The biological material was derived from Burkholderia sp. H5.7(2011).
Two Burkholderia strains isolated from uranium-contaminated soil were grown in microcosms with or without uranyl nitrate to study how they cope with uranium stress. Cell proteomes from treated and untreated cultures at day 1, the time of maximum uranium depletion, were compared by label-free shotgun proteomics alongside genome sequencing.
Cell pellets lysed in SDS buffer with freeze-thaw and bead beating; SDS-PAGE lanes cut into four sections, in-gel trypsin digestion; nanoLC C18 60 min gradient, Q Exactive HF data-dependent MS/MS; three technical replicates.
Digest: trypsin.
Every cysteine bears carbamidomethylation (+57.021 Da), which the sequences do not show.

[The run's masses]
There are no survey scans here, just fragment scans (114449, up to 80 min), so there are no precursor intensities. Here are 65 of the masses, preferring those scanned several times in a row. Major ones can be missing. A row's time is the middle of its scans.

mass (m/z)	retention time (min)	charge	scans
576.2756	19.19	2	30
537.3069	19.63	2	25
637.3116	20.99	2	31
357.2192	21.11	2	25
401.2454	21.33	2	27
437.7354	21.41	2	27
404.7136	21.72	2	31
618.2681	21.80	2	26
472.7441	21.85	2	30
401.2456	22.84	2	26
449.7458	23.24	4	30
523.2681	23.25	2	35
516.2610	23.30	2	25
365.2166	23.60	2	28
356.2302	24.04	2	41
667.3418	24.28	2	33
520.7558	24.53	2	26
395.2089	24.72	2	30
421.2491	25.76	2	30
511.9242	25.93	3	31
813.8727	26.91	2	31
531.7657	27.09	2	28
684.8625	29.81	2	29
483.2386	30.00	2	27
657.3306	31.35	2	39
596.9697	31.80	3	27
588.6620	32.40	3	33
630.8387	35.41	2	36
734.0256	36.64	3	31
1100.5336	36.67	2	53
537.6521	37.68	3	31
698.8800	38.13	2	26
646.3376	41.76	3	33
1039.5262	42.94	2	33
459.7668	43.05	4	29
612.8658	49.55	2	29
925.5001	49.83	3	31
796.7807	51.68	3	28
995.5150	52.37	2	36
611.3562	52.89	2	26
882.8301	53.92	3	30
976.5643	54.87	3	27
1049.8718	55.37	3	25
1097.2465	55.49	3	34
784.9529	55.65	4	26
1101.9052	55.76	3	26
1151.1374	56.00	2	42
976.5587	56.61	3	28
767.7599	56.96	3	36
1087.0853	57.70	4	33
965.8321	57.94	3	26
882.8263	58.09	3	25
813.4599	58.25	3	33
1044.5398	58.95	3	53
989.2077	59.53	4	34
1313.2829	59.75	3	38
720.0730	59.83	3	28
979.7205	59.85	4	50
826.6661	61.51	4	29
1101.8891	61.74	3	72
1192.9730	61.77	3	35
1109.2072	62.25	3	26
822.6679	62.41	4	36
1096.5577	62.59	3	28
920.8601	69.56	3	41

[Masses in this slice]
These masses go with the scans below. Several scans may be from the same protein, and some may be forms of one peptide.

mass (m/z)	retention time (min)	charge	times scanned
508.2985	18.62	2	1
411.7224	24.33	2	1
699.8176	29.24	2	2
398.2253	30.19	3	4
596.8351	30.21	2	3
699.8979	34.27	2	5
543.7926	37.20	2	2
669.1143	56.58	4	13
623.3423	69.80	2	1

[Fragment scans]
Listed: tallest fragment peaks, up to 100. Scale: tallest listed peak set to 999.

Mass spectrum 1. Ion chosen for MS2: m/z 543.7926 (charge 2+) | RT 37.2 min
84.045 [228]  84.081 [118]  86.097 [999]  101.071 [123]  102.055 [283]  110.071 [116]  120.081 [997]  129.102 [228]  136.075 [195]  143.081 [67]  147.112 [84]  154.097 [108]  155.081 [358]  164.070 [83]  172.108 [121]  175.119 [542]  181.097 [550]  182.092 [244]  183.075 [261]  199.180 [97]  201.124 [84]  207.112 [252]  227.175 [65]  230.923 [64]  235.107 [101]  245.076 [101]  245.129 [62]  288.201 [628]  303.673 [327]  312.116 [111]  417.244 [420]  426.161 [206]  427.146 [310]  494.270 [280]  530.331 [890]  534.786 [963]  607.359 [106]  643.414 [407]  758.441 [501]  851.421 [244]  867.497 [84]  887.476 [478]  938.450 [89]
Interpreted peaks: y1 +R 175.119, y2 +I 288.201, y3 +E 417.244, y4 +L 530.331, y5 +I 643.414, y6 +D 758.441, y7 +E 887.476, b2-H2O 182.092, b2-NH3 183.075, b3-NH3 312.116, b4-H2O 426.161, b4-NH3 427.146, a1 101.071, a2 172.108, precursor-H2O^2 534.786, int. IL-CO 199.180, int. IL 227.175, int. ED 245.076, immonium E-H2O 84.045, immonium L/I 86.097, immonium E 102.055
Suggested sequence: QAEDILEIR
Assignment confidence: secure
Protein: DNA topoisomerase 4 subunit A (parC, A0AAX2RTL4, Burkholderia cepacia)

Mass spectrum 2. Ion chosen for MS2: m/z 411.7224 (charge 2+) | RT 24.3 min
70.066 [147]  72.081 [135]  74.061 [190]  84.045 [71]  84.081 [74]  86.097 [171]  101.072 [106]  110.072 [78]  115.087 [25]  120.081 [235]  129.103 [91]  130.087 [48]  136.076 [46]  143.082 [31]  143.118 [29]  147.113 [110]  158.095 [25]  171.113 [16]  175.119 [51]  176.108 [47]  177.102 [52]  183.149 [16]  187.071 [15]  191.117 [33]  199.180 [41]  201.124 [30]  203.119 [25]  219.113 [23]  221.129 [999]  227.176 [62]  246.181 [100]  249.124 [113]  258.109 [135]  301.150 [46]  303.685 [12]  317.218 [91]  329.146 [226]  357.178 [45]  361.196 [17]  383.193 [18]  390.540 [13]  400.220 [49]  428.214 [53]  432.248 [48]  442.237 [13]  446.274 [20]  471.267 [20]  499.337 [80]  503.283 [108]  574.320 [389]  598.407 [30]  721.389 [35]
Interpreted peaks: y1 +K 147.113, y2 +V 246.181, y3 +A 317.218, y4 +D 432.248, y5 +A 503.283, y6 +A 574.320, y7 +F 721.389, y7^2 361.196, b2 +TF 249.124, y1-H2O 129.103, y1-NH3 130.087, a1 74.061, a2 221.129, int. AA-CO 115.087, int. AA 143.082, int. AV-CO 143.118, int. AV 171.113, int. AD 187.071, int. FA-CO 191.117, int. FA 219.113, int. AAD 258.109, int. AADA 329.146, int. ADAV 357.178, immonium V 72.081, immonium K-NH3 84.081, immonium F 120.081
Suggested sequence: TFAADAVK
Assignment confidence: secure
Protein: Transaldolase (tal, A0AAU8UHZ5, Burkholderia ubonensis)

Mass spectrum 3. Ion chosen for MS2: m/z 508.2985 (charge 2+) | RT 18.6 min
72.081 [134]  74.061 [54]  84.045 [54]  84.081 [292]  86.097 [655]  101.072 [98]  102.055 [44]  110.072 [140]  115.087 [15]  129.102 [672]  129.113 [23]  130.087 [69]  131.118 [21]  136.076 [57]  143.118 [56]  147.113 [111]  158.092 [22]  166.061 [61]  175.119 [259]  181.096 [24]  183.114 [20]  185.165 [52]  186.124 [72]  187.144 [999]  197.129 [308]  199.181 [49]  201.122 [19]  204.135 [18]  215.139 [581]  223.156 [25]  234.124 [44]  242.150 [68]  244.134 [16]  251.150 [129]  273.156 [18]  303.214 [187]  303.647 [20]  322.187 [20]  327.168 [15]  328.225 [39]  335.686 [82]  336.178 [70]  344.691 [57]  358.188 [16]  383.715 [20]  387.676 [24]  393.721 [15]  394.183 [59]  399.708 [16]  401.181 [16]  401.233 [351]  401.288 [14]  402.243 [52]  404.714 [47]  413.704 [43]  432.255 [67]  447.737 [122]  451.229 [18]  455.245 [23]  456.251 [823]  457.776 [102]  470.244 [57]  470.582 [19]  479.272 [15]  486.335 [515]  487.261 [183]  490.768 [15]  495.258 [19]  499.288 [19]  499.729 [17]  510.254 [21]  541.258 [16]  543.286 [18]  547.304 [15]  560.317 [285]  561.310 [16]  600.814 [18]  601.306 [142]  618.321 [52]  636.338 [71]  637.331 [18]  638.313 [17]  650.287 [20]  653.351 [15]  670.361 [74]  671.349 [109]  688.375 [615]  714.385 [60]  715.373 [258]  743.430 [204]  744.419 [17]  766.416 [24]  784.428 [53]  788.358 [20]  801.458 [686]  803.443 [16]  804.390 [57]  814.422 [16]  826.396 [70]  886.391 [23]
Interpreted peaks: y1 +R 175.119, y2 +K 303.214, y3 +E 432.255, y4 +Q 560.317, y5 +Q 688.375, y5^2 344.691, y6 +I 801.458, y6^2 401.233, y7^2 +L 457.776, b2 +TL 215.139, b3 +I 328.225, y1-NH3 158.092, y4-NH3 543.286, y5-H2O 670.361, y5-NH3 671.349, y5-H2O^2 335.686, y5-NH3^2 336.178, y6-NH3 784.428, b2-H2O 197.129, a1 74.061, a2 187.144, precursor-H2O^2 499.288, int. IQ 242.150, immonium E-H2O 84.045, immonium K-NH3 84.081, immonium L/I 86.097, immonium Q 101.072, immonium E 102.055, immonium R 129.113
Suggested sequence: TLIQQEKR
Assignment confidence: secure
Protein: DNA topoisomerase 4 subunit A (parC, A0AAX2RTL4, Burkholderia cepacia)

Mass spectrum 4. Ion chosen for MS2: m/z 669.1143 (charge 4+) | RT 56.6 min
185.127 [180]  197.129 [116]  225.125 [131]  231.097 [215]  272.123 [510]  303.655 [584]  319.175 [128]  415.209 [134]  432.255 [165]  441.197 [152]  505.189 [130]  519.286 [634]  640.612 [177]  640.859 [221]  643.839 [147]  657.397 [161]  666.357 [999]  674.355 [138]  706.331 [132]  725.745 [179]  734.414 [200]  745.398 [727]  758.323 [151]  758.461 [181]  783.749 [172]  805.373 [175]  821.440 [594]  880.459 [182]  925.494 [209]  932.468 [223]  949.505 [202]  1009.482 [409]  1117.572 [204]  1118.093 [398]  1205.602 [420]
Interpreted peaks: no assignments
Suggested sequence: no reliable match

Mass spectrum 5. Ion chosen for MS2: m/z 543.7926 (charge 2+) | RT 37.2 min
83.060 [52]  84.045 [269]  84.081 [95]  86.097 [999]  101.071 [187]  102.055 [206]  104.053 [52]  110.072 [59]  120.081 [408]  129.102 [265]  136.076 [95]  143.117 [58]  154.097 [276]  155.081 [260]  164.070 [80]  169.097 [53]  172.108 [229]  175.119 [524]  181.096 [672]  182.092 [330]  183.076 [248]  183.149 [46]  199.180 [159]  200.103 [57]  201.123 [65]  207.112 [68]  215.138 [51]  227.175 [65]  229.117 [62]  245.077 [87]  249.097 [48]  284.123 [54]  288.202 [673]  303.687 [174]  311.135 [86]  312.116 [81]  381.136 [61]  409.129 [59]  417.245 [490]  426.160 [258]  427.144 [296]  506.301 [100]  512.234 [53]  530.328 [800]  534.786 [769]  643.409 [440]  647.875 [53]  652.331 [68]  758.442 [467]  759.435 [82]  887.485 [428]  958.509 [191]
The same precursor as scan 1 and at about the same time. Shared peaks include that scan's y1, y2, y3, y4, y5, y6 and y7.
Interpreted peaks: y1 +R 175.119, y2 +I 288.202, y3 +E 417.245, y4 +L 530.328, y5 +I 643.409, y6 +D 758.442, y7 +E 887.485, y8 +A 958.509, b2 +QA 200.103, b2-H2O 182.092, b2-NH3 183.076, b3-H2O 311.135, b3-NH3 312.116, b4-H2O 426.160, b4-NH3 427.144, b6-H2O 652.331, a1 101.071, a2 172.108, precursor-H2O^2 534.786, int. IL-CO 199.180, int. DI-CO 201.123, int. IL 227.175, int. DI 229.117, int. ED 245.077, immonium E-H2O 84.045, immonium L/I 86.097, immonium E 102.055
Suggested sequence: QAEDILEIR
Assignment confidence: secure
Protein: DNA topoisomerase 4 subunit A (parC, A0AAX2RTL4, Burkholderia cepacia)

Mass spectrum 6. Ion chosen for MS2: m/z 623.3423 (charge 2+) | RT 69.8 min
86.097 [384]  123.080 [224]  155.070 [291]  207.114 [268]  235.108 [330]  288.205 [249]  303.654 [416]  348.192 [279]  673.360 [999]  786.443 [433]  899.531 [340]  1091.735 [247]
Interpreted peaks: b7 786.443, b8 +I 899.531, immonium L/I 86.097
Suggested sequence: EKMAAVRIGDR
Assignment confidence: uncertain
Protein: Aldehyde dehydrogenase (aldA, A0AAX2RVB7, Burkholderia cepacia), if the peptide is right

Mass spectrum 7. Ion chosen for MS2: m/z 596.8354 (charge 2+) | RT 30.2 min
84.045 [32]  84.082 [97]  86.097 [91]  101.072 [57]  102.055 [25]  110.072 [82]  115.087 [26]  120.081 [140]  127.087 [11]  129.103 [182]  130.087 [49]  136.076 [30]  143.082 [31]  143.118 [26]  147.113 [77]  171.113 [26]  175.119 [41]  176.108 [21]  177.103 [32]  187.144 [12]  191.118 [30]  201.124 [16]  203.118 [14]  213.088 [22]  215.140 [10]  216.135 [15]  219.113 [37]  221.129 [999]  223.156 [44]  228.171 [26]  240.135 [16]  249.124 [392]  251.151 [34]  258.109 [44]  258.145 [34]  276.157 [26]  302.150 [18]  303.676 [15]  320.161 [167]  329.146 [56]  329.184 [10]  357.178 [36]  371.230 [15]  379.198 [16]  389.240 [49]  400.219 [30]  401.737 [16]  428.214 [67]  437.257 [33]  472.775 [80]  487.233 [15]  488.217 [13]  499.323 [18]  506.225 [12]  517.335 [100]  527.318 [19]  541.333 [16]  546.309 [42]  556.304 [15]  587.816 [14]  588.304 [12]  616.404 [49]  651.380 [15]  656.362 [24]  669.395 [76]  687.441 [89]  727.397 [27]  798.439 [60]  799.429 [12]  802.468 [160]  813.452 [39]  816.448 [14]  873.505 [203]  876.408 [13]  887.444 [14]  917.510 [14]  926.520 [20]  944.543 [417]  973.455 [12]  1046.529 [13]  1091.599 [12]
Relative to scan 2, the neutral mass is about 370.23 Da heavier. The peaks in common include scan 2's b2 and y1. Moved by the same mass: that scan's y2 to 616.404 (y5 here), y3 to 687.441 (y6 here), y4 to 802.468 (y7 here), y5 to 873.505 (y8 here), y6 to 944.543 (y9 here).
Interpreted peaks: y1 +K 147.113, y2 +E 276.157, y3 +L 389.240, y4 +K 517.335, y5 +V 616.404, y6 +A 687.441, y7 +D 802.468, y7^2 401.737, y8 +A 873.505, y8^2 437.257, y9 +A 944.543, y9^2 472.775, y10^2 +F 546.309, b2 +TF 249.124, b3 +A 320.161, b5 +AD 506.225, b9 917.510, y1-H2O 129.103, y1-NH3 130.087, y2-H2O 258.145, y3-H2O 371.230, y4-H2O 499.323, b3-H2O 302.150, b5-H2O 488.217, a2 221.129, int. AA-CO 115.087, int. AA 143.082, int. AV-CO 143.118, int. AV 171.113, int. FA-CO 191.118, int. FA 219.113, int. VK 228.171, int. AAD 258.109, int. AADA 329.146, int. ADAV 357.178, immonium E-H2O 84.045, immonium K-NH3 84.082, immonium L/I 86.097, immonium E 102.055, immonium F 120.081
Suggested sequence: TFAADAVKLEK
Assignment confidence: secure
Protein: Transaldolase (tal, A0AAU8UHZ5, Burkholderia ubonensis)

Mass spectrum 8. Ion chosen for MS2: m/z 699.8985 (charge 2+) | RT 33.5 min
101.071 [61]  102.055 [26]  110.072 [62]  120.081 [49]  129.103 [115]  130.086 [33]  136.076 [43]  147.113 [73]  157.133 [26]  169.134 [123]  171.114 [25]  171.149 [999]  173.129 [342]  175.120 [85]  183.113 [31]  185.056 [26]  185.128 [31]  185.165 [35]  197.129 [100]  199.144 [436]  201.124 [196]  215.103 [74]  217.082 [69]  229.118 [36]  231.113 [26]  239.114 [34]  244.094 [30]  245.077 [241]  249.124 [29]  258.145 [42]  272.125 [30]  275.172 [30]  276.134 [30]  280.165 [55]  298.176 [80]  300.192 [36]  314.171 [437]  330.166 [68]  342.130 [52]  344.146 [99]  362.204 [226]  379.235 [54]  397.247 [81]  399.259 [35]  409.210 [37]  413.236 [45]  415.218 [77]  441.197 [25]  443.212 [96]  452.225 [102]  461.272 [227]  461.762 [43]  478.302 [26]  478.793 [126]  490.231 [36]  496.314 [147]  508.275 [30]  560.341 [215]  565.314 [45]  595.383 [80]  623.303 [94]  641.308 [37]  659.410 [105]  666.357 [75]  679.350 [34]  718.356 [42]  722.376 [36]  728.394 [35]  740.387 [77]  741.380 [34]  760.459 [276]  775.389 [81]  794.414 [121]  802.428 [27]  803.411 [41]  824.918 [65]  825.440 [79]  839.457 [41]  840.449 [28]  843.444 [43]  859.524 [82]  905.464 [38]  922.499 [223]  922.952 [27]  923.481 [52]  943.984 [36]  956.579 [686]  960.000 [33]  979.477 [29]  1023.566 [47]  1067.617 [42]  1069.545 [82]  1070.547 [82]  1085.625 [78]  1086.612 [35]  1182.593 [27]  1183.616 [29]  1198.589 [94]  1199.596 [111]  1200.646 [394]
Interpreted peaks: y1 +K 147.113, y2 +Q 275.172, y3 +S 362.204, y4 +V 461.272, y5 +V 560.341, y6 +V 659.410, y7 +T 760.459, y8 +V 859.524, y9 +P 956.579, y9^2 478.793, y10 +E 1085.625, y11 +D 1200.646, b2 +VV 199.144, b3 +D 314.171, b4 +E 443.212, b7 +PVT 740.387, b8 +V 839.457, y1-H2O 129.103, y1-NH3 130.086, y2-NH3 258.145, y10-H2O 1067.617, y11-NH3 1183.616, b7-H2O 722.376, a2 171.149, a4 415.218, int. PV-CO 169.134, int. VT-CO 173.129, int. VT-H2O 183.113, int. PV 197.129, int. VT 201.124, int. VD 215.103, int. DE-CO 217.082, int. DE 245.077, int. PVT-H2O 280.165, int. PVT 298.176, int. VTV 300.192, int. DEP 342.130, int. VDE 344.146, int. PVTV 397.247, int. VTVV 399.259, int. VDEP 441.197, int. PVTVV 496.314, int. PVTVVV 595.383, immonium Q 101.071, immonium E 102.055
Suggested sequence: VVDEPVTVVVSQK
Assignment confidence: secure
Protein: DNA topoisomerase 4 subunit A (parC, A0AAX2RTL4, Burkholderia cepacia)

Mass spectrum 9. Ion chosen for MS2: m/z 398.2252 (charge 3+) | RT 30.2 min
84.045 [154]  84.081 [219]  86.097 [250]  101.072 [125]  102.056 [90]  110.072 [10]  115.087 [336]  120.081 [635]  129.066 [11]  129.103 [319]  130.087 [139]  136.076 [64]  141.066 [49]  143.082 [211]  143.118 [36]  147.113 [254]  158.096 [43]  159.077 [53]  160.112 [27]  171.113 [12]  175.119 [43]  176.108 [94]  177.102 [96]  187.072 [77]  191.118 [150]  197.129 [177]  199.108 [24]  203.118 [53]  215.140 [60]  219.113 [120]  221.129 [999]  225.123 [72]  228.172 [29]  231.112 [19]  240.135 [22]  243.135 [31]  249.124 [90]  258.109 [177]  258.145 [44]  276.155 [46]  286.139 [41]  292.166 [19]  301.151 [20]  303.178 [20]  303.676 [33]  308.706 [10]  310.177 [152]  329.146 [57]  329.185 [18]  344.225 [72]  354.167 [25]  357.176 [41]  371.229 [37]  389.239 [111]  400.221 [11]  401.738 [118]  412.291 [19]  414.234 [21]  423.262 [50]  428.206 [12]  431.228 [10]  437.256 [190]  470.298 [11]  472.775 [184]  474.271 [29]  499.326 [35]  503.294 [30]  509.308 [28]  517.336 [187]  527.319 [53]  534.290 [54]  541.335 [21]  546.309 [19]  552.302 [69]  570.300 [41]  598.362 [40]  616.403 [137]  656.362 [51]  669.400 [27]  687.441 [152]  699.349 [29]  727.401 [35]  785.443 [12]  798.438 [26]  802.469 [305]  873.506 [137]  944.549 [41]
Same neutral mass as scan 7, in a different charge state and at about the same time. The peaks in common include scan 7's y6, y7, y7^2, y8, y8^2, y9, y9^2 and y10^2.
Interpreted peaks: y1 +K 147.113, y2 +E 276.155, y3 +L 389.239, y4 +K 517.336, y5 +V 616.403, y5^2 308.706, y6 +A 687.441, y6^2 344.225, y7 +D 802.469, y7^2 401.738, y8 +A 873.506, y8^2 437.256, y9 +A 944.549, y9^2 472.775, y10^2 +F 546.309, b2 +TF 249.124, y1-H2O 129.103, y1-NH3 130.087, y2-H2O 258.145, y3-H2O 371.229, y4-H2O 499.326, y7-NH3 785.443, b2-H2O 231.112, a2 221.129, a3 292.166, int. AA-CO 115.087, int. AA 143.082, int. AV-CO 143.118, int. AD-CO 159.077, int. AV 171.113, int. AD 187.072, int. FA-CO 191.118, int. LE-CO 215.140, int. FA 219.113, int. LE-H2O 225.123, int. VK 228.172, int. LE 243.135, int. AAD 258.109, int. DAV 286.139, int. AADA 329.146, int. ADAV 357.176, int. AVKL 412.291, int. DAVK 414.234, int. VKLE 470.298, immonium E-H2O 84.045, immonium K-NH3 84.081, immonium L/I 86.097, immonium E 102.056, immonium F 120.081
Suggested sequence: TFAADAVKLEK
Assignment confidence: secure
Protein: Transaldolase (tal, A0AAU8UHZ5, Burkholderia ubonensis)

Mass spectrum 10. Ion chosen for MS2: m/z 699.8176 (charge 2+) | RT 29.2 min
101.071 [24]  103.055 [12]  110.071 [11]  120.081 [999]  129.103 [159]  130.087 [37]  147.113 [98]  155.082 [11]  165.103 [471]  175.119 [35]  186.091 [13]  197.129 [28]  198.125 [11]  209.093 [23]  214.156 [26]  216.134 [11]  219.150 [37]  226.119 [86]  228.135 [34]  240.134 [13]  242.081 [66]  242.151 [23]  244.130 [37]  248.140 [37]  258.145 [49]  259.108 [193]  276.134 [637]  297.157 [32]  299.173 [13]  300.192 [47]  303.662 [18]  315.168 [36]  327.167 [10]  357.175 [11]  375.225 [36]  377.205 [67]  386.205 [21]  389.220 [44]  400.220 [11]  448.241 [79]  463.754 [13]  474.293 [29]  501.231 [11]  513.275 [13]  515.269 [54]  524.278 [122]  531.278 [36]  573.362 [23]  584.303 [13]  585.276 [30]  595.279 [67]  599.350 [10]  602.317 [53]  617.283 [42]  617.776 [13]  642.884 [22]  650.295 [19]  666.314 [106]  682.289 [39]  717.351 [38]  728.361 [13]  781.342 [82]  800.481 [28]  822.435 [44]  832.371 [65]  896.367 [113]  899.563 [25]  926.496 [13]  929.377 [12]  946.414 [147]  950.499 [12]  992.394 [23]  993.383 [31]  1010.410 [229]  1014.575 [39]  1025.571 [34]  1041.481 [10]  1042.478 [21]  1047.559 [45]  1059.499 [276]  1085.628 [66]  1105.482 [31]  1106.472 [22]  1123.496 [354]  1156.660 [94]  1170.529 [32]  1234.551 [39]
Interpreted peaks: y1 +K 147.113, y3 +TE 377.205, y4 +A 448.241, y5 +M[+15.9949] 595.279, y6 +A 666.314, y7 +D 781.342, y8 +D 896.367, y9 +N 1010.410, y10 +L 1123.496, b2 +FQ 276.134, b3 +L 389.220, y1-H2O 129.103, y1-NH3 130.087, y2-H2O 258.145, y5-CH4SO 531.278, y6-CH4SO 602.317, y8-CH4SO 832.371, y9-CH4SO 946.414, y9-H2O 992.394, y9-NH3 993.383, y10-CH4SO 1059.499, y10-NH3 1106.472, b2-NH3 259.108, a2 248.140, int. QL-CO 214.156, int. LN 228.135, int. QL 242.151, immonium Q 101.071, immonium F 120.081
Suggested sequence: FQLNDDAM[+15.9949]ATEK
Assignment confidence: secure
Protein: Transaldolase (tal, A0AAU8UHZ5, Burkholderia ubonensis)

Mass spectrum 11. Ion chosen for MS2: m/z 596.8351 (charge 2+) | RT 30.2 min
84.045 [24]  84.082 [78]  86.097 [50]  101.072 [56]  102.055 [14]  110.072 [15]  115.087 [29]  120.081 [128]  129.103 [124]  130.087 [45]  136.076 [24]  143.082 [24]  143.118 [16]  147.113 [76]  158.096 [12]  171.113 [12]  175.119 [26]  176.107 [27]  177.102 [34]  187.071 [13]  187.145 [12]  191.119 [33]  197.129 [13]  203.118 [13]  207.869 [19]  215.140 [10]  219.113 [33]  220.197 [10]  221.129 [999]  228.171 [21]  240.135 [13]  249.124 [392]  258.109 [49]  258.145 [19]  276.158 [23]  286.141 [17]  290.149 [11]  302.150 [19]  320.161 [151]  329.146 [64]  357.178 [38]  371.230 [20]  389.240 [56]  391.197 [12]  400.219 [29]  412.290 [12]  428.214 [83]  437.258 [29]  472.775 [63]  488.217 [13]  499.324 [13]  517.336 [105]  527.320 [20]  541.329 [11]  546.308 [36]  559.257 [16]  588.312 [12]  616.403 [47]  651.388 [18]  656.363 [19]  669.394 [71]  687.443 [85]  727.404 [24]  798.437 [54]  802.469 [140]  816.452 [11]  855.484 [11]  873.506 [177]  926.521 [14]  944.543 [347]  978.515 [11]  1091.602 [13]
Same precursor as scan 7 and at about the same time. Recurring here: scan 7's y5, y6, y7, y8, y8^2, y9, y9^2 and y10^2.
Interpreted peaks: y1 +K 147.113, y2 +E 276.158, y3 +L 389.240, y4 +K 517.336, y5 +V 616.403, y6 +A 687.443, y7 +D 802.469, y8 +A 873.506, y8^2 437.258, y9 +A 944.543, y9^2 472.775, y10 +F 1091.602, y10^2 546.308, b2 +TF 249.124, b3 +A 320.161, b4 +A 391.197, y1-H2O 129.103, y1-NH3 130.087, y2-H2O 258.145, y3-H2O 371.230, y4-H2O 499.324, b3-H2O 302.150, b5-H2O 488.217, b6-H2O 559.257, a2 221.129, int. AA-CO 115.087, int. AA 143.082, int. AV-CO 143.118, int. AV 171.113, int. AD 187.071, int. FA-CO 191.119, int. FA 219.113, int. VK 228.171, int. AAD 258.109, int. DAV 286.141, int. FAA 290.149, int. AADA 329.146, int. ADAV 357.178, int. AVKL 412.290, immonium E-H2O 84.045, immonium K-NH3 84.082, immonium L/I 86.097, immonium E 102.055, immonium F 120.081
Suggested sequence: TFAADAVKLEK
Assignment confidence: secure
Protein: Transaldolase (tal, A0AAU8UHZ5, Burkholderia ubonensis)

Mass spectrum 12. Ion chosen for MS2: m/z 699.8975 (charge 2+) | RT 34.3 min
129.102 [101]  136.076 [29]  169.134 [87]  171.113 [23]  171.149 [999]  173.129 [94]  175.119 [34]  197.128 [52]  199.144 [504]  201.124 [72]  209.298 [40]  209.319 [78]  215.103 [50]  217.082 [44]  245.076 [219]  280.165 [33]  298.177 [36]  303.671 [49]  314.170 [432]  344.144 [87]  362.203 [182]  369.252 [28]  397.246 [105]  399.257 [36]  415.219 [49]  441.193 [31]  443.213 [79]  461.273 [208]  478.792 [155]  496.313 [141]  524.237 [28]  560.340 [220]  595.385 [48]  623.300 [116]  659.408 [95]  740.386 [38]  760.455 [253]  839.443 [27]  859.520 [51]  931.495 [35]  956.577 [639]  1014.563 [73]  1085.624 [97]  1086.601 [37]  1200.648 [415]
The same precursor as scan 8. The peaks in common include scan 8's y5, y6, y7, y8, y9, y9^2, y10 and y11.
Interpreted peaks: y3 +SQK 362.203, y4 +V 461.273, y5 +V 560.340, y6 +V 659.408, y7 +T 760.455, y8 +V 859.520, y9 +P 956.577, y9^2 478.792, y10 +E 1085.624, y11 +D 1200.648, b2 +VV 199.144, b3 +D 314.170, b4 +E 443.213, b7 +PVT 740.386, b8 +V 839.443, y1-H2O 129.102, a2 171.149, a4 415.219, int. PV-CO 169.134, int. VT-CO 173.129, int. PV 197.128, int. VT 201.124, int. VD 215.103, int. DE-CO 217.082, int. DE 245.076, int. PVT-H2O 280.165, int. PVT 298.177, int. VDE 344.144, int. PVTV 397.246, int. VTVV 399.257, int. PVTVV 496.313, int. PVTVVV 595.385
Suggested sequence: VVDEPVTVVVSQK
Assignment confidence: secure
Protein: DNA topoisomerase 4 subunit A (parC, A0AAX2RTL4, Burkholderia cepacia)

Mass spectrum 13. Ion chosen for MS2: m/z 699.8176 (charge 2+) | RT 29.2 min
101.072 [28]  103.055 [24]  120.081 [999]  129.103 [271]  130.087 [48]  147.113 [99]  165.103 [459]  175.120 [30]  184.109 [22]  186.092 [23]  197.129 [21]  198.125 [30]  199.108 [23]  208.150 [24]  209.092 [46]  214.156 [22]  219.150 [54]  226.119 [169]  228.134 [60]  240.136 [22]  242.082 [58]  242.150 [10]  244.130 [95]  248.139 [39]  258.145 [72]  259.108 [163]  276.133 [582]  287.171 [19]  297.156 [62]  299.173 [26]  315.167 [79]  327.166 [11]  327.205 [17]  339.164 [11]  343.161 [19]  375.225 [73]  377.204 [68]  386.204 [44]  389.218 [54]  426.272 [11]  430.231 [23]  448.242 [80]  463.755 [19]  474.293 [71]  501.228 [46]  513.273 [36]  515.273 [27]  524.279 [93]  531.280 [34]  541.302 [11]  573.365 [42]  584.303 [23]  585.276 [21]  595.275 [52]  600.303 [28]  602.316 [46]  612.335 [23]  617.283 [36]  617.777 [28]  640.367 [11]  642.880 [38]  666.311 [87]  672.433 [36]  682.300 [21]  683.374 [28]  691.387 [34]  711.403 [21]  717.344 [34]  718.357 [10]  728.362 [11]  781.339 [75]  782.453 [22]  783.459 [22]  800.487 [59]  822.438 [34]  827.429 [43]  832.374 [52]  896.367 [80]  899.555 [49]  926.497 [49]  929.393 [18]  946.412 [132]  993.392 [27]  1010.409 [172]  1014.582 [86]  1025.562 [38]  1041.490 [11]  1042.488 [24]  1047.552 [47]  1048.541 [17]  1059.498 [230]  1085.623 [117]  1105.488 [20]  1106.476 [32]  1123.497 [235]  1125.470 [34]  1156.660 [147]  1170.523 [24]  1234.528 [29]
Same precursor as scan 10 and at about the same time. Shared peaks include that scan's y3, y4, y5, y6, y7, y8, y9 and y10.
Interpreted peaks: y1 +K 147.113, y3 +TE 377.204, y4 +A 448.242, y5 +M[+15.9949] 595.275, y6 +A 666.311, y7 +D 781.339, y8 +D 896.367, y9 +N 1010.409, y10 +L 1123.497, b2 +FQ 276.133, b3 +L 389.218, y1-H2O 129.103, y1-NH3 130.087, y2-H2O 258.145, y4-H2O 430.231, y5-CH4SO 531.280, y6-CH4SO 602.316, y7-CH4SO 717.344, y9-CH4SO 946.412, y9-NH3 993.392, y10-CH4SO 1059.498, y10-H2O 1105.488, y10-NH3 1106.476, b2-NH3 259.108, a2 248.139, int. QL-CO 214.156, int. LN 228.134, int. QL 242.150, int. LND 343.161, immonium Q 101.072, immonium F 120.081
Suggested sequence: FQLNDDAM[+15.9949]ATEK
Assignment confidence: secure
Protein: Transaldolase (tal, A0AAU8UHZ5, Burkholderia ubonensis)

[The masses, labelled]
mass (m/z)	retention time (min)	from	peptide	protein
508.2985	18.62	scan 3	TLIQQEKR	parC
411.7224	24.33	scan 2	TFAADAVK	tal
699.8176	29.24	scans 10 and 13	FQLNDDAM[+15.9949]ATEK	tal
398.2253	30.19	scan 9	TFAADAVKLEK	tal
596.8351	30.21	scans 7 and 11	TFAADAVKLEK	tal
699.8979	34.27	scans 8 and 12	VVDEPVTVVVSQK	parC
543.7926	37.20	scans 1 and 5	QAEDILEIR	parC
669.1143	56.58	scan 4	unknown	-
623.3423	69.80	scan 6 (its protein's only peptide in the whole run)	EKMAAVRIGDR (uncertain)	aldA, if the peptide is right (rests on one peptide)

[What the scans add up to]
- Scans 1, 3, 5, 8 and 12: 3 peptides of DNA topoisomerase 4 subunit A (parC, A0AAX2RTL4, Burkholderia cepacia). These scans cover residues 447-455, 512-519 and 526-538 of its 773 residues.
- Scans 2, 7, 9, 10, 11 and 13: 3 peptides of Transaldolase (tal, A0AAU8UHZ5, Burkholderia ubonensis). These scans cover residues 283-294 and 301-311 of its 317 residues.